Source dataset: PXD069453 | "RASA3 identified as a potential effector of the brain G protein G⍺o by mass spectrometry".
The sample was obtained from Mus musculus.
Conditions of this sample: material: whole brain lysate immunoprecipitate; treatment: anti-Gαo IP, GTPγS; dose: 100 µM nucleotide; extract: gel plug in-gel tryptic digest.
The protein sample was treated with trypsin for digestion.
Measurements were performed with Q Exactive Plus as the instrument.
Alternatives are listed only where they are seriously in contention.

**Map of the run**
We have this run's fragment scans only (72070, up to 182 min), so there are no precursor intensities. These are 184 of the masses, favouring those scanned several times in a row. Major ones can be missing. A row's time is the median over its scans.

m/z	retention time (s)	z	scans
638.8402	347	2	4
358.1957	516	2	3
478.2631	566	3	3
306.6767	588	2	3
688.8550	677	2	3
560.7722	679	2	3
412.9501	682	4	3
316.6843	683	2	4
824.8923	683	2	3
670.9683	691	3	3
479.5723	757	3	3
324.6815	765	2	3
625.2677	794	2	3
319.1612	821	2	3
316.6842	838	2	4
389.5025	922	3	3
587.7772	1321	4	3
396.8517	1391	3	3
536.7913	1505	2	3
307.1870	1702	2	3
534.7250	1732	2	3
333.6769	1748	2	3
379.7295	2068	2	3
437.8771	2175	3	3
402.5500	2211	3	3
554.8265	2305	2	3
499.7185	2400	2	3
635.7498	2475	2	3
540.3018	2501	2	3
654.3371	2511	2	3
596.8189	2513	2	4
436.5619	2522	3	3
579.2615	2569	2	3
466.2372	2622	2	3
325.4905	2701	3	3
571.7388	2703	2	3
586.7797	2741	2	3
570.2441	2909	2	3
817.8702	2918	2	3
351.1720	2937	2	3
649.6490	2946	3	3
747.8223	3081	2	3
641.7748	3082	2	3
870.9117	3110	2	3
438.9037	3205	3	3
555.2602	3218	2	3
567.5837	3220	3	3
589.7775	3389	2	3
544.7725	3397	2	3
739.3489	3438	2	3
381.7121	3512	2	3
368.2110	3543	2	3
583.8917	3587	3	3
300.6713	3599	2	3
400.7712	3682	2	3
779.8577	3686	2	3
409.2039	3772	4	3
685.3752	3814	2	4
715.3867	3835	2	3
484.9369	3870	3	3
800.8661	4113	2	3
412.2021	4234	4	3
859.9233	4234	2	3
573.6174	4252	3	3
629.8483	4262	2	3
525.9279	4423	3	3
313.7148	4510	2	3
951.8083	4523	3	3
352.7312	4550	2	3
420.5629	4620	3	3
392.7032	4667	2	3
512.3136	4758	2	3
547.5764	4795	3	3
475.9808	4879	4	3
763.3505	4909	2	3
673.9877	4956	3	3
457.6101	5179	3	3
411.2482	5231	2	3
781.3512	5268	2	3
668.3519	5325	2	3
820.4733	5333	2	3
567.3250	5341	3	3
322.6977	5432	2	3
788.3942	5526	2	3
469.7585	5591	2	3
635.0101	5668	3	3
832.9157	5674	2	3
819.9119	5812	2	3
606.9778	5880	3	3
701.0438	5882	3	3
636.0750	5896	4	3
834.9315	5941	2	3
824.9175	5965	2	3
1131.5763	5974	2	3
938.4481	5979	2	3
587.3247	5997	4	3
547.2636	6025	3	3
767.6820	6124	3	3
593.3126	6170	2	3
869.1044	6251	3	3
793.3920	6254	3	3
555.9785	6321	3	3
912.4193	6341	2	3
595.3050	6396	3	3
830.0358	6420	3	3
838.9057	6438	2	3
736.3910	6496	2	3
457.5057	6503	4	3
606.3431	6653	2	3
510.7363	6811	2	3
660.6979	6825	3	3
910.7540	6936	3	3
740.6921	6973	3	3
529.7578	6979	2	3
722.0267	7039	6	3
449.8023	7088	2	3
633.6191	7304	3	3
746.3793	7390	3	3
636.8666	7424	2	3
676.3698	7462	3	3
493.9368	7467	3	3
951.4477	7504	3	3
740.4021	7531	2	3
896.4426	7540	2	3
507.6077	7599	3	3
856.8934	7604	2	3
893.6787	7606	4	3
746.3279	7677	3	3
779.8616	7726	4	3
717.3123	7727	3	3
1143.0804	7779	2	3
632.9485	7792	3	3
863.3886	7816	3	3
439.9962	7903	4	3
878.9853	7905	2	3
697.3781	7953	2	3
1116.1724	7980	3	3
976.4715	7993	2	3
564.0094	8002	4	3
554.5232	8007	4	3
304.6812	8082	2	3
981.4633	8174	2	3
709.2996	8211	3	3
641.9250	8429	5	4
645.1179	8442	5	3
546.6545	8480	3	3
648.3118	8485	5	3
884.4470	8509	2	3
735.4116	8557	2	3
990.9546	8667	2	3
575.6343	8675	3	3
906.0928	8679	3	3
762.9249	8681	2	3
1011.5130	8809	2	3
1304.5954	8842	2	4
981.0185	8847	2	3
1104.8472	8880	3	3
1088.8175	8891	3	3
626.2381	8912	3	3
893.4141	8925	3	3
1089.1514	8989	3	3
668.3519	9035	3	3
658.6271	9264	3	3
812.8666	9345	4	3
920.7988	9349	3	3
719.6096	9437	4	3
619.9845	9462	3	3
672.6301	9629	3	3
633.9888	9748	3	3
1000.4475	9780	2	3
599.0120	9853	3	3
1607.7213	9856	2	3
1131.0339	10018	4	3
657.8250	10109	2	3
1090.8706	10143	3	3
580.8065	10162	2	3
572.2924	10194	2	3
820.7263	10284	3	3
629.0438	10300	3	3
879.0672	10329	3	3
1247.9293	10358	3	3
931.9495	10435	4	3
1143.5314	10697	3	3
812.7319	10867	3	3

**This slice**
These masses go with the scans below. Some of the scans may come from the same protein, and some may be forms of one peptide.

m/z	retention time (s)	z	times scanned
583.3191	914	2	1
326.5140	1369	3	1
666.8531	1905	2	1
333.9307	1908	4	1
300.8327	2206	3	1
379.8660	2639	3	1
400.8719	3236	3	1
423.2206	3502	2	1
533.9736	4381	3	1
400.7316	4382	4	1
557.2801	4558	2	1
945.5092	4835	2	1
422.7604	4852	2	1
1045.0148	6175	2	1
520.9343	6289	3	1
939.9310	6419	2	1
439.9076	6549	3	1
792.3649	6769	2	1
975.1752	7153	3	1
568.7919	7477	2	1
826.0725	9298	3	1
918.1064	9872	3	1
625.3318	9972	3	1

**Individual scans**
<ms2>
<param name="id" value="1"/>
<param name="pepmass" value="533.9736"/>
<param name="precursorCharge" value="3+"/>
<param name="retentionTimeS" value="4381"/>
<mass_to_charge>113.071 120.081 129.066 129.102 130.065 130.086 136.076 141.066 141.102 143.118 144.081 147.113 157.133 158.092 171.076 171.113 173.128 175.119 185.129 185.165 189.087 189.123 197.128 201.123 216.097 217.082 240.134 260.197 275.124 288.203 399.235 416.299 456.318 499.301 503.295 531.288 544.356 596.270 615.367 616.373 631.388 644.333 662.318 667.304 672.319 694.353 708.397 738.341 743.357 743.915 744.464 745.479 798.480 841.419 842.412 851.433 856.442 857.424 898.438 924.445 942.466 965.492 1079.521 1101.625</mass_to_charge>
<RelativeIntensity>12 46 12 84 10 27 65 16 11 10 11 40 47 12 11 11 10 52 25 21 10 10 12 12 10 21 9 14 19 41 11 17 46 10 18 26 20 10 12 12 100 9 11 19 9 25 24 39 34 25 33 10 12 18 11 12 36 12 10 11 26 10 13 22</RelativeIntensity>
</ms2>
First choice: LAGEKDELLSQIRK [0.99]
Protein: Leucine-rich repeat flightless-interacting protein 2 (Lrrfip2, A0A668KLE1)
Peak labels: y1-H2O = 129.102, y1-NH3 = 130.086, y1 = 147.113, a2 = 157.133, b2 = 185.129, y3 = 416.299, y4 = 544.356, y10++ = 615.367, y5 = 631.388, y12++ = 708.397, b7 = 743.357, y13++ = 743.915, b8 = 856.442, y9 = 1101.625

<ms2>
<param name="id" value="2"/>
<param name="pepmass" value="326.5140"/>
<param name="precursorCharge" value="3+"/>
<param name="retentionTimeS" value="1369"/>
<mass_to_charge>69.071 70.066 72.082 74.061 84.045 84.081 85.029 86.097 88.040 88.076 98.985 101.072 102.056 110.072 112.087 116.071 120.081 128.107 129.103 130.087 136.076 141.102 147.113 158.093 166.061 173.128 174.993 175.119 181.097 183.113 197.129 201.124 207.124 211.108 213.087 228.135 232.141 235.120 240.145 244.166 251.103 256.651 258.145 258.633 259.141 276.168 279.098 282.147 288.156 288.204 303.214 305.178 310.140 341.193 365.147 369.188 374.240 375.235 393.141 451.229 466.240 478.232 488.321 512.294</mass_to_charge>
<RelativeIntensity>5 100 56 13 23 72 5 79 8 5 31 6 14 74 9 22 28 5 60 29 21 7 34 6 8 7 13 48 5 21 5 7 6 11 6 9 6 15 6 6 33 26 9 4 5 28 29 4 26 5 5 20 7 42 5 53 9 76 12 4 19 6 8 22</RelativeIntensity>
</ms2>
First choice: [Delta:H(2)C(2)]-RGEPHVTR [0.75]
Protein: Serine/threonine-protein phosphatase 2A catalytic subunit alpha isoform (Ppp2ca, P63330) (or a close relative), if the peptide is right
Peak labels: immonium P = 70.066, immonium V = 72.082, immonium T = 74.061, immonium E-H2O = 84.045, immonium E = 102.056, immonium H = 110.072, immonium R-NH3 = 112.087, y1-NH3 = 158.093, int. VT-CO = 173.128, y1 = 175.119, int. VT-H2O = 183.113, int. VT = 201.124, int. PH-CO = 207.124, int. PH = 235.120, b2 = 240.145, y4++ = 256.651, y2-NH3 = 259.141, y2 = 276.168, y5++ = 305.178, a3 = 341.193, b3 = 369.188, y3 = 375.235, b4 = 466.240, y4 = 512.294

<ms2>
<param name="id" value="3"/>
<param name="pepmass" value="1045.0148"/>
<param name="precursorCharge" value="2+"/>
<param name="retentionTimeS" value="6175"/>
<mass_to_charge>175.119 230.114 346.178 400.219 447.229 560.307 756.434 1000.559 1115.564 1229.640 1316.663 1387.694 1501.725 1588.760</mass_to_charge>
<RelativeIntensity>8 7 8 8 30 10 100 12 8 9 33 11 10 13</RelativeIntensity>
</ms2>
First choice: VTQATSNASNDMLPVITGNR [0.90]
Protein: a variant or close relative of Inositol polyphosphate-4-phosphatase type I A (Inpp4a, Q9EPW0)
Peak labels: y1 = 175.119, int. TQ = 230.114, y3 = 346.178, b4 = 400.219, y4 = 447.229, y5 = 560.307, y7 = 756.434, y9 = 1000.559, y11 = 1229.640, y12 = 1316.663, y13 = 1387.694, y14 = 1501.725, y15 = 1588.760

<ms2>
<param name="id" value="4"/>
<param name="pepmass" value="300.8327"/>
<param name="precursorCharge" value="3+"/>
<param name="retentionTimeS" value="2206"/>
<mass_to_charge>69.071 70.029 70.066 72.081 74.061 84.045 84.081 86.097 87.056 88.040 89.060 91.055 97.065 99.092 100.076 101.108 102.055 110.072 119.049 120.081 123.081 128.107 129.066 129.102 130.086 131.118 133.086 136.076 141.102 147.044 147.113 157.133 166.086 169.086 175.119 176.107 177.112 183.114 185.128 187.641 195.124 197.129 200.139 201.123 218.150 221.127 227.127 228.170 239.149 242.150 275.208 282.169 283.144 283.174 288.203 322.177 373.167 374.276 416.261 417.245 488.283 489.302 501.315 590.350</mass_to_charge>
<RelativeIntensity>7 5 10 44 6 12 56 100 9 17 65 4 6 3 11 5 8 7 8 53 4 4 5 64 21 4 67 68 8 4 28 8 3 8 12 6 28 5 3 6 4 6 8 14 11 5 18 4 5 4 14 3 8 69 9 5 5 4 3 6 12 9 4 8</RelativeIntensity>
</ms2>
First choice: YFTDVKK [0.98]
Protein: Ras GTPase-activating protein 2 (Rasa2, P58069)
Peak labels: immonium V = 72.081, y1++ = 74.061, immonium K-NH3 = 84.081, immonium D = 88.040, immonium K = 101.108, immonium F = 120.081, y1-H2O = 129.102, y1-NH3 = 130.086, immonium Y = 136.076, y1 = 147.113, y3++ = 187.641, y2 = 275.208, a2 = 283.144, y3 = 374.276, y4 = 489.302, y5 = 590.350

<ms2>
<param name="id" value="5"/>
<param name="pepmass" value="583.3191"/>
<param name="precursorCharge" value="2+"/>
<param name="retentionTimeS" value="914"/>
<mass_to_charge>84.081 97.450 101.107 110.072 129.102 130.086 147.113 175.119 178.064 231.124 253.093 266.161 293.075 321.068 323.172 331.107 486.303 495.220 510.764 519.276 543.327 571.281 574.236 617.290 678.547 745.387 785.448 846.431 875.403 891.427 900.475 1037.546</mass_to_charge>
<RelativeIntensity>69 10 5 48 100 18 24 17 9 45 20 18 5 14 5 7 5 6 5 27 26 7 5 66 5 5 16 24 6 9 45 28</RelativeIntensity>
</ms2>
First choice: KHDLEGPNKK [0.99]
Protein: Spectrin beta chain (Sptb, Q3UGX2)
Peak labels: immonium K-NH3 = 84.081, a1 = 101.107, immonium H = 110.072, y1-H2O = 129.102, y1-NH3 = 130.086, y1 = 147.113, b2 = 266.161, y4 = 486.303, int. HDLE = 495.220, y9-NH3++ = 510.764, y9++ = 519.276, y5 = 543.327, y7 = 785.448, b8 = 891.427, y8 = 900.475, y9 = 1037.546

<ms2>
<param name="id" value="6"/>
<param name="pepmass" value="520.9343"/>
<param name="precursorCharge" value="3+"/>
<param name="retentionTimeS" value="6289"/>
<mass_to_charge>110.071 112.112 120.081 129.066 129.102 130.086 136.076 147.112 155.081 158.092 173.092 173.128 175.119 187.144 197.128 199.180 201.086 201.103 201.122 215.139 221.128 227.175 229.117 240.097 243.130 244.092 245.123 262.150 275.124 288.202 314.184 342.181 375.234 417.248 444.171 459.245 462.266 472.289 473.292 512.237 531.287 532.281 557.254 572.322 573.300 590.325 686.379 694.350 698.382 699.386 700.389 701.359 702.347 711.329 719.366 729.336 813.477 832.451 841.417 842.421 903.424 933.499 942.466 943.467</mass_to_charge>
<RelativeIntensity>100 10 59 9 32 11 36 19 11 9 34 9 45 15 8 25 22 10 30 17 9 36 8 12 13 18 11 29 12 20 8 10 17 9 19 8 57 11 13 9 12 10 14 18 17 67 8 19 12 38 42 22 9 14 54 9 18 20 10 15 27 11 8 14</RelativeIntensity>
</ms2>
First choice: AEQDIATLEQSISR [0.99]
Protein: Leucine-rich repeat flightless-interacting protein 2 (Lrrfip2, A0A668KLE1)
Peak labels: y1-NH3 = 158.092, a2 = 173.092, y1 = 175.119, b2 = 201.086, y2-NH3 = 245.123, y2 = 262.150, y3 = 375.234, b4 = 444.171, y4 = 462.266, b5 = 557.254, y5-NH3 = 573.300, y5 = 590.325, y6-H2O = 701.359, y6-NH3 = 702.347, b7-H2O = 711.329, y6 = 719.366, b7 = 729.336, y7 = 832.451, b8 = 842.421, y8 = 933.499

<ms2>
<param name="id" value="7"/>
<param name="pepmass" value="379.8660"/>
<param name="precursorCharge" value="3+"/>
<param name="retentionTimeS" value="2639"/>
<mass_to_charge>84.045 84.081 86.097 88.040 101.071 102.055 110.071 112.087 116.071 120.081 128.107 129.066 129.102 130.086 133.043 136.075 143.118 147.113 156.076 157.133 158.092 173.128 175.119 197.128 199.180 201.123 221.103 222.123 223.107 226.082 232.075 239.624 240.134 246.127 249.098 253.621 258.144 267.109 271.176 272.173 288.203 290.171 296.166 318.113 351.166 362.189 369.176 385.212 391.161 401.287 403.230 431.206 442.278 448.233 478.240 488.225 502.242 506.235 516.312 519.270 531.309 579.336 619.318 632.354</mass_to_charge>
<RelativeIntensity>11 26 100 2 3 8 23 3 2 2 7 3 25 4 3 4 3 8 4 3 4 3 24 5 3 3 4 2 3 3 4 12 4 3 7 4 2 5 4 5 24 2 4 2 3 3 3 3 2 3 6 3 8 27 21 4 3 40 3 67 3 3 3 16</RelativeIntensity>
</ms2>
First choice: [Gln->pyro-Glu]-QKEHIAC[Carbamidomethyl]LR [0.99]
Protein: Leucine-rich repeat flightless-interacting protein 2 (Lrrfip2, A0A668KLE1)
Peak labels: a1 = 84.045, immonium K-NH3 = 84.081, immonium L/I = 86.097, immonium Q = 101.071, immonium E = 102.055, immonium H = 110.071, immonium R-NH3 = 112.087, immonium C(cam) = 133.043, y1-NH3 = 158.092, y1 = 175.119, b2-H2O = 222.123, b2-NH3 = 223.107, int. AC[Carbamidomethyl] = 232.075, b2 = 240.134, int. EH-H2O = 249.098, b4++ = 253.621, int. KE = 258.144, int. EH = 267.109, y2-NH3 = 271.176, y2 = 288.203, b3-H2O = 351.166, b3 = 369.176, y6++ = 385.212, y3-NH3 = 431.206, y3 = 448.233, a4 = 478.240, b4-H2O = 488.225, y4-NH3 = 502.242, b4 = 506.235, y4 = 519.270, b5 = 619.318, y5 = 632.354

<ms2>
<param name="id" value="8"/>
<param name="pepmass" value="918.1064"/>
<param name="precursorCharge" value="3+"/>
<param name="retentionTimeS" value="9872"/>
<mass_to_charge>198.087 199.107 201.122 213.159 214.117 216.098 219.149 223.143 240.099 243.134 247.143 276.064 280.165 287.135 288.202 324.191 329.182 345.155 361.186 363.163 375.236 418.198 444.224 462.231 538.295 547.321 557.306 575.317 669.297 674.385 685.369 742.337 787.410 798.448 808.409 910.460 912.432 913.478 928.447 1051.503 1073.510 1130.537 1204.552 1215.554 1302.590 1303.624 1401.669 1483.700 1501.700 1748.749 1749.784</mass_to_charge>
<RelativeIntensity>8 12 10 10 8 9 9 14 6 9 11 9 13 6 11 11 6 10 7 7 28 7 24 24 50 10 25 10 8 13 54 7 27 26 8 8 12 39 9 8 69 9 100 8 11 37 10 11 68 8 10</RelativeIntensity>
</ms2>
First choice: VFNTIVGSSVSC[Carbamidomethyl]PTVMC[Carbamidomethyl]DIFYSLR [0.99]
Protein: Ras GTPase-activating protein 2 (Rasa2, P58069)
Peak labels: int. NT-H2O = 198.087, int. PT = 199.107, int. TV = 201.122, int. IV = 213.159, int. NT = 216.098, a2 = 219.149, b2 = 247.143, int. C[Carbamidomethyl]D = 276.064, y2 = 288.202, int. NTI = 329.182, int. FNT-H2O = 345.155, b3 = 361.186, int. FNT = 363.163, y3 = 375.236, b4-H2O = 444.224, b4 = 462.231, y4 = 538.295, a5 = 547.321, b5-H2O = 557.306, b5 = 575.317, b6 = 674.385, y5 = 685.369, y6 = 798.448, p-NH3+++ = 912.432, y7 = 913.478, y8 = 1073.510, y9 = 1204.552, y10 = 1303.624, y12-H2O = 1483.700, y12 = 1501.700, y14 = 1748.749

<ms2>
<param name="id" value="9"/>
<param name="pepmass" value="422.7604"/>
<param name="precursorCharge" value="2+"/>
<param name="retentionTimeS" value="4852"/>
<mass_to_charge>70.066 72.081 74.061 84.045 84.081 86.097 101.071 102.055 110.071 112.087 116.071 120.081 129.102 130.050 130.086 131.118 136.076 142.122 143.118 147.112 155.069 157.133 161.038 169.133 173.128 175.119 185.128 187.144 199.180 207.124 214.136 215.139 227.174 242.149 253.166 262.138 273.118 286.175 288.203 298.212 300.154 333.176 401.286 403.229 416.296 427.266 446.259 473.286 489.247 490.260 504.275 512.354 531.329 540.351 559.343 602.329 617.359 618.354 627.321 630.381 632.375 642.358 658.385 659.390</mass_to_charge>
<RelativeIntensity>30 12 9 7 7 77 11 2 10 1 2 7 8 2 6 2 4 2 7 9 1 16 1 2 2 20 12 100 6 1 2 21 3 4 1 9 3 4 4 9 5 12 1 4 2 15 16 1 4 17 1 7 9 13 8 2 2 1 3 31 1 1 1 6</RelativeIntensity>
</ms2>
First choice: TLAILADK [0.99]
Protein: Inositol polyphosphate-4-phosphatase type I A (Inpp4a, Q9EPW0)
Peak labels: a1 = 74.061, immonium K-NH3 = 84.081, immonium L/I = 86.097, y1-H2O = 129.102, y1-NH3 = 130.086, y1 = 147.112, int. LA-CO = 157.133, int. LA = 185.128, a2 = 187.144, int. IL-CO = 199.180, b2 = 215.139, int. IL = 227.174, y2 = 262.138, b3 = 286.175, int. LAI = 298.212, int. LAD = 300.154, y3 = 333.176, y4 = 446.259, y5 = 559.343, y6 = 630.381

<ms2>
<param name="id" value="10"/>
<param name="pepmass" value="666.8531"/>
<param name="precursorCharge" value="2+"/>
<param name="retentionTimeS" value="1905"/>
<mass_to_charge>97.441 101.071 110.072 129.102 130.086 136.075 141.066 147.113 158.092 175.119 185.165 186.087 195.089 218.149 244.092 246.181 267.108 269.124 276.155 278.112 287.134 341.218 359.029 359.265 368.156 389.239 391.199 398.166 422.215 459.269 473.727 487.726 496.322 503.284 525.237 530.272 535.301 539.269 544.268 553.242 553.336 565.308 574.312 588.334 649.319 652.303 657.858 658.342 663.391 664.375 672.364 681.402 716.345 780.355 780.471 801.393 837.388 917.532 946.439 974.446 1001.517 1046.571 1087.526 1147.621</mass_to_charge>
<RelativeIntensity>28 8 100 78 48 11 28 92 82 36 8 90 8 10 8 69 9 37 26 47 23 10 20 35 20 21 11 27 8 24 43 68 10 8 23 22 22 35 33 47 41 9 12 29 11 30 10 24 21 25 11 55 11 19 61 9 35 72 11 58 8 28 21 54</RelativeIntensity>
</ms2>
First choice: NATEHVQGHLVK [0.99]
Protein: Beta-adrenergic receptor kinase 1 (Grk2, Q99MK8)
Peak labels: immonium Q = 101.071, immonium H = 110.072, y1-H2O = 129.102, y1-NH3 = 130.086, y1 = 147.113, a2 = 158.092, b2 = 186.087, int. GH = 195.089, y2 = 246.181, int. EH = 267.108, b3-H2O = 269.124, b3 = 287.134, y3 = 359.265, int. TEH = 368.156, b4-H2O = 398.166, int. HVQG = 422.215, y8++ = 459.269, b9++ = 487.726, y4 = 496.322, b10++ = 544.268, y10-H2O++ = 565.308, y10++ = 574.312, b6 = 652.303, p-NH3++ = 658.342, y6-NH3 = 664.375, y6 = 681.402, b7 = 780.355, y7 = 780.471, b8 = 837.388, y8 = 917.532, b9 = 974.446, y9 = 1046.571, b10 = 1087.526, y10 = 1147.621

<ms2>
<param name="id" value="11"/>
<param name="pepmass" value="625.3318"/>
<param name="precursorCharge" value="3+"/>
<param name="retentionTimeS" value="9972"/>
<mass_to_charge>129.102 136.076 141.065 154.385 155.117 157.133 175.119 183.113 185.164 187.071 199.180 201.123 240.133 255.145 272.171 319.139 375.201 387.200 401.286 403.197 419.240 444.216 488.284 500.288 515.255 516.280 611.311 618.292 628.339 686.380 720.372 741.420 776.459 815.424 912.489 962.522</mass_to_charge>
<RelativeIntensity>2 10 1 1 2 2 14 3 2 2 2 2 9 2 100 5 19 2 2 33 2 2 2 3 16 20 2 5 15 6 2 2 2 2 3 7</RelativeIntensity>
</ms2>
First choice: [Delta:H(2)C(2)]-VGGYILGEFGNLIAGDPR [0.90]
Protein: AP-2 complex subunit alpha-1 (Ap2a1, P17426) (or a close relative)
Peak labels: immonium Y = 136.076, a2 = 155.117, y1 = 175.119, b2 = 183.113, int. GE = 187.071, b3 = 240.133, y2-NH3 = 255.145, y2 = 272.171, int. FGN = 319.139, a4 = 375.201, y3 = 387.200, b4 = 403.197, y4 = 444.216, a5 = 488.284, y5 = 515.255, b5 = 516.280, y6-NH3 = 611.311, y6 = 628.339, b7 = 686.380, y7 = 741.420, b8 = 815.424, y9 = 912.489

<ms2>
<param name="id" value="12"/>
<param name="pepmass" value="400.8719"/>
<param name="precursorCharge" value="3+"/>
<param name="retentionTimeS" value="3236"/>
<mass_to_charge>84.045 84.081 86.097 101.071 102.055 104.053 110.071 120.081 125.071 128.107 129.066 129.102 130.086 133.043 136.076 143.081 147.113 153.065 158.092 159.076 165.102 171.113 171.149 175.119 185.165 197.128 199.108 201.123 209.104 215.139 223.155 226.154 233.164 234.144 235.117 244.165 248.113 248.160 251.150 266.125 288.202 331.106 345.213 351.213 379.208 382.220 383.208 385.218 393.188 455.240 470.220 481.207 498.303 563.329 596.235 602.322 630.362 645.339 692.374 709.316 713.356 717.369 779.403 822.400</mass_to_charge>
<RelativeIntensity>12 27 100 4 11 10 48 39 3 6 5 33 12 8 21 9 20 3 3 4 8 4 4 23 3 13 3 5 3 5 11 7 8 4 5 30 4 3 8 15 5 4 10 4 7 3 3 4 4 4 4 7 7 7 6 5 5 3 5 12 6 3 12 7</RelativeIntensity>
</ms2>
First choice: LGAHILDSC[Carbamidomethyl]SK [0.99]
Protein: Metabotropic glutamate receptor 2 (Grm2, Q14BI2)
Peak labels: immonium K-NH3 = 84.081, immonium L/I = 86.097, immonium H = 110.071, y1-H2O = 129.102, y1-NH3 = 130.086, immonium C(cam) = 133.043, y1 = 147.113, b2 = 171.113, y2 = 234.144, int. GAH = 266.125, a4 = 351.213, b4 = 379.208, y4 = 481.207, y5 = 596.235, y6 = 709.316, y7 = 822.400

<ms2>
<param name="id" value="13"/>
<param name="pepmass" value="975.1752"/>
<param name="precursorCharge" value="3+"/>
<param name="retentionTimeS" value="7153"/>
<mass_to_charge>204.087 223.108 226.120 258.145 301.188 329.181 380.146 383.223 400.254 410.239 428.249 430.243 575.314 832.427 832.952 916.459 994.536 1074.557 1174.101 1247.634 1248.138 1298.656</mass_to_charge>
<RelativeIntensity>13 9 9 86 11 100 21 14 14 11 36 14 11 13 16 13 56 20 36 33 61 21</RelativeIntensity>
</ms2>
First choice: SLQVSRLPSSGEAAATPTMSM[Oxidation]TVVTKEK as its M+1 isotope [0.20]; SLQVSRLPSSGEAAATPTM[Oxidation]SMTVVTKEK as its M+1 isotope [0.20]
The fragments leave the site open.
Protein: Phosphofurin acidic cluster sorting protein 2 (Pacs2, Q3V3Q7), if the peptide is right
Peak labels, taking the likeliest candidate: y2-H2O = 258.145, a3 = 301.188, b3 = 329.181, a4 = 400.254, b4-H2O = 410.239, b4 = 428.249, y16-H2O++ = 832.427, y24++ = 1248.138

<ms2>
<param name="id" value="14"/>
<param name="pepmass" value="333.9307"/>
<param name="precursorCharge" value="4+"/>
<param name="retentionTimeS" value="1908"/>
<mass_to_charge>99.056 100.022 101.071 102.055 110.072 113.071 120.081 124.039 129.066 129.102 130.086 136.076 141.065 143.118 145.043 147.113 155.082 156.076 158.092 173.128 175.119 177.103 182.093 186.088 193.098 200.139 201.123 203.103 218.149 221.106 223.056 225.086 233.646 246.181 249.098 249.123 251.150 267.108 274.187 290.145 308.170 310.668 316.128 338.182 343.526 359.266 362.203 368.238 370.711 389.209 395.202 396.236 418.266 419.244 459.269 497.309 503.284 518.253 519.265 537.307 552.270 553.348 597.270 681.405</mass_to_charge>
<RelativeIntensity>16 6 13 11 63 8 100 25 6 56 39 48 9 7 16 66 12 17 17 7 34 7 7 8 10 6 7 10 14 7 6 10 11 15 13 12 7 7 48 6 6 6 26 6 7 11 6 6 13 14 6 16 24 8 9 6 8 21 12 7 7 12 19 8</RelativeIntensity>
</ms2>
The same neutral mass as scan 10, in a different charge state and at about the same time. Shared peaks include that scan's b2, y1, y2, y3, y6 and y8++.
First choice: NATEHVQGHLVK [0.99]
Protein: Beta-adrenergic receptor kinase 1 (Grk2, Q99MK8)
Peak labels: immonium Q = 101.071, immonium E = 102.055, immonium H = 110.072, y1-H2O = 129.102, y1-NH3 = 130.086, y1 = 147.113, a2 = 158.092, b2 = 186.088, y2 = 246.181, int. GHL = 308.170, y3 = 359.266, y8++ = 459.269, y5 = 553.348, y6 = 681.405

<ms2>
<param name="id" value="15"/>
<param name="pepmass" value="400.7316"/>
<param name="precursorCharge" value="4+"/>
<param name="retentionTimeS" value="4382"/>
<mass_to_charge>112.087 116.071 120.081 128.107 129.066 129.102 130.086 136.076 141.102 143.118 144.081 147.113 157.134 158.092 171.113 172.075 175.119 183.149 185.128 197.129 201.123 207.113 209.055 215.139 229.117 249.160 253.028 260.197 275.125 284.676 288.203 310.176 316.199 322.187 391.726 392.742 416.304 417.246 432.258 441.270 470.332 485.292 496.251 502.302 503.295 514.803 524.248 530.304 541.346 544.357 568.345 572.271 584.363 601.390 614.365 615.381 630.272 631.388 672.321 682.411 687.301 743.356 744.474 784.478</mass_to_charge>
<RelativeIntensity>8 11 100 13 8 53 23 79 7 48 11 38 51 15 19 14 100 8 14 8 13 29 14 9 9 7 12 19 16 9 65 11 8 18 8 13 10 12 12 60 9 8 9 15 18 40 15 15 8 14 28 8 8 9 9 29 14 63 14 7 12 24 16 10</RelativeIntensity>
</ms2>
The same neutral mass as scan 1, in a different charge state and at about the same time. Shared peaks include scan 1's b2, b7, y1, y4 and y5.
First choice: LAGEKDELLSQIRK [0.98]
Protein: Leucine-rich repeat flightless-interacting protein 2 (Lrrfip2, A0A668KLE1)
Peak labels: immonium R-NH3 = 112.087, y1-H2O = 129.102, y1-NH3 = 130.086, y1 = 147.113, a2 = 157.134, b2 = 185.128, y5++ = 316.199, y8-NH3++ = 485.292, y4 = 544.357, y5-NH3 = 614.365, y5 = 631.388, b7 = 743.356, y6 = 744.474

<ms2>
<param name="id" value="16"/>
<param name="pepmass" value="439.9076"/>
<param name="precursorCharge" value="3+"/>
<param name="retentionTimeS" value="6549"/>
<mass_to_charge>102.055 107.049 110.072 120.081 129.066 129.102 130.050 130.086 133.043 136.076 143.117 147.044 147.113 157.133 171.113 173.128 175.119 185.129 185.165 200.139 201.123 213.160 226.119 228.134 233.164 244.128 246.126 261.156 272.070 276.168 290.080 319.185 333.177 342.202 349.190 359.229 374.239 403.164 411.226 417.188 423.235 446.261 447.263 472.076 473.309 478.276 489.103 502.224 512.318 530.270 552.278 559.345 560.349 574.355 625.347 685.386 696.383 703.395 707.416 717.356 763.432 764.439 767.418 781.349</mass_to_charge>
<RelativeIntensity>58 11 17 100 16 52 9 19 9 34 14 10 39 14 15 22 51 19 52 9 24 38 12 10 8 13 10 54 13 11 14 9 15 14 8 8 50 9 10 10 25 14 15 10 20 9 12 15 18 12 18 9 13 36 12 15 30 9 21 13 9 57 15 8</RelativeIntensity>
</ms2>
First choice: LVEC[Carbamidomethyl]LETVLNK [0.99]
Protein: AP-2 complex subunit alpha-1 (Ap2a1, P17426)
Peak labels: immonium E = 102.055, y1-H2O = 129.102, y1-NH3 = 130.086, immonium C(cam) = 133.043, y1 = 147.113, a2 = 185.165, b2 = 213.160, y2-NH3 = 244.128, y2 = 261.156, b3 = 342.202, y3 = 374.239, int. EC[Carbamidomethyl]L = 403.164, y4 = 473.309, y5 = 574.355, y6-H2O = 685.386, y6 = 703.395
Likely co-fragmented peptide: LAAFGFVR [z=2] - y1 = 175.119, b2 = 185.129, y4 = 478.276, y5 = 625.347, y6 = 696.383, y7 = 767.418

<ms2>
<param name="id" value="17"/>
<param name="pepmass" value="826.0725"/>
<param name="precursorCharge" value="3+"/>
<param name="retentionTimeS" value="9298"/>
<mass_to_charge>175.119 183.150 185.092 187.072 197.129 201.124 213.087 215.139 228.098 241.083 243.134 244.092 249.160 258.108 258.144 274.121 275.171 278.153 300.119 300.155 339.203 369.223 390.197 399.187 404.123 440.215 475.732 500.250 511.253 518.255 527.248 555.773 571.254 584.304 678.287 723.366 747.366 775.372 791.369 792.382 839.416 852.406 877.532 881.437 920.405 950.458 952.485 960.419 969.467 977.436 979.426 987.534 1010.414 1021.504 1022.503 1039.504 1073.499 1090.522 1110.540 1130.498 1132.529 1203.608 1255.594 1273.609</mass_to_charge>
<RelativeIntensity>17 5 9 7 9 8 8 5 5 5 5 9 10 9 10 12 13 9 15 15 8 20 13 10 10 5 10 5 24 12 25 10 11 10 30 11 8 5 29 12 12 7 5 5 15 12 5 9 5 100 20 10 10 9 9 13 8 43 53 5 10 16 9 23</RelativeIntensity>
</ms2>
First choice: SPDVQPVSASAAYILGEIC[Carbamidomethyl]QDQK [0.99]
Protein: Ras GTPase-activating protein 2 (Rasa2, P58069)
Peak labels: b2 = 185.092, int. GE = 187.072, int. PV = 197.129, int. PD = 213.087, int. EI-CO = 215.139, int. EI = 243.134, int. QD = 244.092, y2-NH3 = 258.144, int. IC[Carbamidomethyl] = 274.121, y2 = 275.171, b3 = 300.119, int. LGE = 300.155, y3 = 390.197, b4 = 399.187, int. C[Carbamidomethyl]QD = 404.123, int. PDVQ = 440.215, y4-H2O = 500.250, y4 = 518.255, b5 = 527.248, y5 = 678.287, b7 = 723.366, y6 = 791.369, b8-H2O = 792.382, b9 = 881.437, y7 = 920.405, b10-H2O = 950.458, y8-NH3 = 960.419, y8 = 977.436, b11-H2O = 1021.504, b11-H2O iso1 = 1022.503, b11 = 1039.504, y9-NH3 = 1073.499, y9 = 1090.522, b12 = 1110.540, y10 = 1203.608, b13-H2O = 1255.594, b13 = 1273.609

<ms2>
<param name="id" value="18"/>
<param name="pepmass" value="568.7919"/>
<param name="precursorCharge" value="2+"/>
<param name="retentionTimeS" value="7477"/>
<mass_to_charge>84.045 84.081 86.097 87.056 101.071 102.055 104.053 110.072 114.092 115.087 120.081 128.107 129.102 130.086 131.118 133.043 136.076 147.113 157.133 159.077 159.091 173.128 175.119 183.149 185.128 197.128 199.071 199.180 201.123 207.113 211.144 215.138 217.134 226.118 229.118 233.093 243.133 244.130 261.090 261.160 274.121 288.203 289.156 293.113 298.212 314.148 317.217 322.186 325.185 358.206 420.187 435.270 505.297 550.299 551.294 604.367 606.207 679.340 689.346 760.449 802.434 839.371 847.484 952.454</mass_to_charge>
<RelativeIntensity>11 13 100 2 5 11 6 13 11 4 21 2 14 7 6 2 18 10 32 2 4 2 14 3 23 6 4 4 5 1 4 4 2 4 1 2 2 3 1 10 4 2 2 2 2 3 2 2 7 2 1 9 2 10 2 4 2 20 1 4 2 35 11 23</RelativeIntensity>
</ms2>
First choice: ALLC[Carbamidomethyl]EDLFR [0.99]
Protein: Fatty-acid amide hydrolase 1 (Faah, O08914)
Peak labels: immonium E-H2O = 84.045, immonium L/I = 86.097, immonium E = 102.055, immonium F = 120.081, immonium C(cam) = 133.043, a2 = 157.133, y1 = 175.119, b2 = 185.128, int. DL-CO = 201.123, int. DL = 229.118, int. LF = 261.160, int. LC[Carbamidomethyl] = 274.121, b3 = 298.212, y2 = 322.186, y6++ = 420.187, y3 = 435.270, y4 = 550.299, y5 = 679.340, y6 = 839.371, y7 = 952.454

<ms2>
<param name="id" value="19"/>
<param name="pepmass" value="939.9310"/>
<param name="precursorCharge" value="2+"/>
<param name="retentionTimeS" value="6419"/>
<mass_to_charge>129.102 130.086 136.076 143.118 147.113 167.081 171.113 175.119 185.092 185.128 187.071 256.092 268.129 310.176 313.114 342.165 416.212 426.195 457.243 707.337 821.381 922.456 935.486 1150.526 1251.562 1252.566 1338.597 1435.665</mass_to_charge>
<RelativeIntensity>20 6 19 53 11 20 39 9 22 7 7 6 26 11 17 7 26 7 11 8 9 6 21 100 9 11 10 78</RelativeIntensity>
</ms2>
First choice: GLEGSPSTPTMNSYFYK [0.99]
Protein: Protein VAC14 homolog (Vac14, Q80WQ2)
Peak labels: y1-H2O = 129.102, y1-NH3 = 130.086, immonium Y = 136.076, a2 = 143.118, y1 = 147.113, int. SP-H2O = 167.081, b2 = 171.113, int. SP = 185.092, int. EG = 187.071, y2 = 310.176, b5-H2O = 426.195, y3 = 457.243, y5 = 707.337, y6 = 821.381, y9 = 1150.526, y10 = 1251.562, y10 iso1 = 1252.566, y11 = 1338.597, y12 = 1435.665

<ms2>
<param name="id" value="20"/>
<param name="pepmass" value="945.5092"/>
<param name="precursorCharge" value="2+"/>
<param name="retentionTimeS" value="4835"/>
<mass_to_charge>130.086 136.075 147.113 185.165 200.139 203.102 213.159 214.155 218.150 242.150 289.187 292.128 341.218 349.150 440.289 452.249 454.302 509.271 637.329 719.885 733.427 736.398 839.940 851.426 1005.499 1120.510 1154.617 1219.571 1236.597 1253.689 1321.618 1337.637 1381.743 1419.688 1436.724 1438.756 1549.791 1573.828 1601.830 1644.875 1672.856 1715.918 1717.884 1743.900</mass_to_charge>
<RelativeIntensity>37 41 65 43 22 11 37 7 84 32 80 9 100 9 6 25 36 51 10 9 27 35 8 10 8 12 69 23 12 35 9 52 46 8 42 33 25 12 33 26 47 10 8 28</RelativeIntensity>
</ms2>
First choice: VLQIVTNRDDVQGYAAK [0.99]
Protein: AP-2 complex subunit alpha-1 (Ap2a1, P17426)
Peak labels: y1-NH3 = 130.086, immonium Y = 136.075, y1 = 147.113, a2 = 185.165, y2-H2O = 200.139, b2 = 213.159, int. LQ-CO = 214.155, y2 = 218.150, int. LQ = 242.150, y3 = 289.187, int. GYA = 292.128, b3 = 341.218, int. QGY = 349.150, y4 = 452.249, b4 = 454.302, y5 = 509.271, y6 = 637.329, b13++ = 719.885, y7 = 736.398, y8 = 851.426, b10 = 1154.617, y11-NH3 = 1219.571, y11 = 1236.597, b11 = 1253.689, y12 = 1337.637, b12 = 1381.743, y13-NH3 = 1419.688, y13 = 1436.724, b13 = 1438.756, y14 = 1549.791, a14 = 1573.828, b14 = 1601.830, a15 = 1644.875, b15 = 1672.856, b16 = 1743.900

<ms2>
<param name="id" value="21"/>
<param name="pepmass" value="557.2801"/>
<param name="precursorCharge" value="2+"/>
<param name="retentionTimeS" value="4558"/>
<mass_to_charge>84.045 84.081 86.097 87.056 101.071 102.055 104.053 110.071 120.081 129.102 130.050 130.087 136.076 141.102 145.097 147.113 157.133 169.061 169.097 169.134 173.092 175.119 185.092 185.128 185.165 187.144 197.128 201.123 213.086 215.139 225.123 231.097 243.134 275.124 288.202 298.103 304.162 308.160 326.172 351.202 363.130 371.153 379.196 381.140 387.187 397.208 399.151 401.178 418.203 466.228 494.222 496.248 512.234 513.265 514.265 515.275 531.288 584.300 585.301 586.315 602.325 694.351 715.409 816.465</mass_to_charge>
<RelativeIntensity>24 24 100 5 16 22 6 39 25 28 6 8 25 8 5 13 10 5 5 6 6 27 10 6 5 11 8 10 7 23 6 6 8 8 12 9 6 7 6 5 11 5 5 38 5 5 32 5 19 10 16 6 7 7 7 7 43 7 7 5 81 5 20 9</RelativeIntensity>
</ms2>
First choice: [Gln->pyro-Glu]-QGETLALNER [0.99]
Protein: Beta-adrenergic receptor kinase 1 (Grk2, Q99MK8) (or a close relative)
Peak labels: a1 = 84.045, immonium L/I = 86.097, immonium N = 87.056, immonium Q = 101.071, immonium E = 102.055, int. LA-CO = 157.133, b2 = 169.061, y1 = 175.119, int. LA = 185.128, int. TL-CO = 187.144, int. TL-H2O = 197.128, int. ET-H2O = 213.086, int. TL = 215.139, int. ET = 231.097, b3 = 298.103, y2 = 304.162, a4 = 371.153, b4-H2O = 381.140, b4 = 399.151, y3-NH3 = 401.178, y3 = 418.203, b5-H2O = 494.222, b5 = 512.234, y4-NH3 = 514.265, y4 = 531.288, y5-NH3 = 585.301, y5 = 602.325, y6 = 715.409

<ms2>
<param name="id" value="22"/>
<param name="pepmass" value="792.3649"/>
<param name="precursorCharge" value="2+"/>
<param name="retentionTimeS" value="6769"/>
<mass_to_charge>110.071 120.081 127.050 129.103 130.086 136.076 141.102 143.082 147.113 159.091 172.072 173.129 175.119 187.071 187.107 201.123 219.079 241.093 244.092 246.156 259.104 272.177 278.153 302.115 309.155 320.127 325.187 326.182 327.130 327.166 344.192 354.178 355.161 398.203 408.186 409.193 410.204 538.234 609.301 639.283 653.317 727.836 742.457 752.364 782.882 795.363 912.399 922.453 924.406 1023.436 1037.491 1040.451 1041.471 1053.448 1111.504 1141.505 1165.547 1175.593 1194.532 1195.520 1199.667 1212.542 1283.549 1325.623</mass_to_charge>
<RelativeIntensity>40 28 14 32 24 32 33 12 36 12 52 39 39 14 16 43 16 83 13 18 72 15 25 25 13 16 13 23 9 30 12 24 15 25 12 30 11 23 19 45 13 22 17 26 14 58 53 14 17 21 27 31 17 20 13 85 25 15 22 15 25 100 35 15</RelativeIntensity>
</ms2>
First choice: GNSLATQC[Carbamidomethyl]LTEMMK [0.99]
Protein: Ras GTPase-activating protein 2 (Rasa2, P58069)
Peak labels: y1-H2O = 129.103, y1-NH3 = 130.086, y1 = 147.113, b2 = 172.072, int. SL-CO = 173.129, int. SL = 201.123, b3-H2O = 241.093, b3 = 259.104, y2 = 278.153, b4-H2O = 354.178, b4-NH3 = 355.161, y3 = 409.193, y4 = 538.234, y5 = 639.283, y6 = 752.364, y7 = 912.399, y8-NH3 = 1023.436, y8 = 1040.451, y9 = 1141.505, y10-H2O = 1194.532, y10-NH3 = 1195.520, y10 = 1212.542, y11 = 1325.623

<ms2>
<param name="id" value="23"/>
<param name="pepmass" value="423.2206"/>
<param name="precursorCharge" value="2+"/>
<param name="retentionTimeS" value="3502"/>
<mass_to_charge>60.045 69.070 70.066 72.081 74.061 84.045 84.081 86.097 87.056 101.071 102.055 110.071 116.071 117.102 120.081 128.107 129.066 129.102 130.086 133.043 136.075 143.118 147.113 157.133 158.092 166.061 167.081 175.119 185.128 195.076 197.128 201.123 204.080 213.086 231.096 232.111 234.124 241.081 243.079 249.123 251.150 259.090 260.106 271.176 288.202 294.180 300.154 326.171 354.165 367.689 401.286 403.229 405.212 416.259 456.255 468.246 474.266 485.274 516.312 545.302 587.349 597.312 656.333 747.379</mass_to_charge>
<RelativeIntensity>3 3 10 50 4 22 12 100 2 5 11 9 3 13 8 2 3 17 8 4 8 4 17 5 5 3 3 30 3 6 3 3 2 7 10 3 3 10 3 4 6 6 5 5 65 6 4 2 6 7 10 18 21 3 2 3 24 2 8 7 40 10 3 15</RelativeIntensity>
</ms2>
First choice: EELADLR [0.98]
Protein: Leucine-rich repeat flightless-interacting protein 2 (Lrrfip2, A0A668KLE1)
Peak labels: immonium E-H2O = 84.045, immonium L/I = 86.097, a1 = 102.055, int. LA-CO = 157.133, y1-NH3 = 158.092, y1 = 175.119, int. LA = 185.128, a2 = 231.096, b2-H2O = 241.081, b2 = 259.090, y2-NH3 = 271.176, y2 = 288.202, y5++ = 294.180, int. LAD = 300.154, b3-H2O = 354.165, y3 = 403.229, y4-H2O = 456.255, y4 = 474.266, y5 = 587.349

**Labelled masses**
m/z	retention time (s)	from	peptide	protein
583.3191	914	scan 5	KHDLEGPNKK	Sptb
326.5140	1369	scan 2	[Delta:H(2)C(2)]-RGEPHVTR (uncertain)	Ppp2ca (or a close relative), if the peptide is right
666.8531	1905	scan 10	NATEHVQGHLVK	Grk2
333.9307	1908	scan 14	NATEHVQGHLVK	Grk2
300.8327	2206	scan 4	YFTDVKK	Rasa2
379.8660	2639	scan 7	[Gln->pyro-Glu]-QKEHIAC[Carbamidomethyl]LR	Lrrfip2
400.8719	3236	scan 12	LGAHILDSC[Carbamidomethyl]SK	Grm2
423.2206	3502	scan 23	EELADLR	Lrrfip2
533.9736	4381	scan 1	LAGEKDELLSQIRK	Lrrfip2
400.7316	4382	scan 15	LAGEKDELLSQIRK	Lrrfip2
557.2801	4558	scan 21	[Gln->pyro-Glu]-QGETLALNER	Grk2 (or a close relative)
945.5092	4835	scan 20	VLQIVTNRDDVQGYAAK	Ap2a1
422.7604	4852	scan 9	TLAILADK	Inpp4a
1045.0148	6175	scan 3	VTQATSNASNDMLPVITGNR	a variant or close relative of Inpp4a
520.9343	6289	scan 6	AEQDIATLEQSISR	Lrrfip2
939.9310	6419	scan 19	GLEGSPSTPTMNSYFYK	Vac14
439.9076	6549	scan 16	LVEC[Carbamidomethyl]LETVLNK	Ap2a1
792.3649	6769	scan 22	GNSLATQC[Carbamidomethyl]LTEMMK	Rasa2
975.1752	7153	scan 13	SLQVSRLPSSGEAAATPTMSM[Oxidation]TVVTKEK as its M+1 isotope (only a guess)	Pacs2, if the peptide is right
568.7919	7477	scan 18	ALLC[Carbamidomethyl]EDLFR	Faah
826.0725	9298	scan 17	SPDVQPVSASAAYILGEIC[Carbamidomethyl]QDQK	Rasa2
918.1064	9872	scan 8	VFNTIVGSSVSC[Carbamidomethyl]PTVMC[Carbamidomethyl]DIFYSLR	Rasa2
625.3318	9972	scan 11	[Delta:H(2)C(2)]-VGGYILGEFGNLIAGDPR	Ap2a1 (or a close relative)

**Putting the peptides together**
- Scans 1, 6, 7, 15 and 23: 4 peptides of Leucine-rich repeat flightless-interacting protein 2 (Lrrfip2, A0A668KLE1). These scans cover residues 494-502, 510-516, 574-587 and 641-654 of its 722 residues.
- Scans 3 and 9: 2 peptides of Inositol polyphosphate-4-phosphatase type I A (Inpp4a, Q9EPW0) or of its close relatives.
- Scans 4, 8, 17 and 22: 4 peptides of Ras GTPase-activating protein 2 (Rasa2, P58069). These scans cover residues 335-357, 397-410, 462-485 and 577-583 of its 847 residues.
- Scans 10, 14 and 21: 2 peptides of Beta-adrenergic receptor kinase 1 (Grk2, Q99MK8). These scans cover residues 127-138 and 231-240 of its 689 residues. 1 of the peptides could also come from a close relative.
- Scans 11, 16 and 20: 3 peptides of AP-2 complex subunit alpha-1 (Ap2a1, P17426). These scans cover residues 280-290, 465-481 and 499-516 of its 977 residues. 1 of the peptides could also come from a close relative.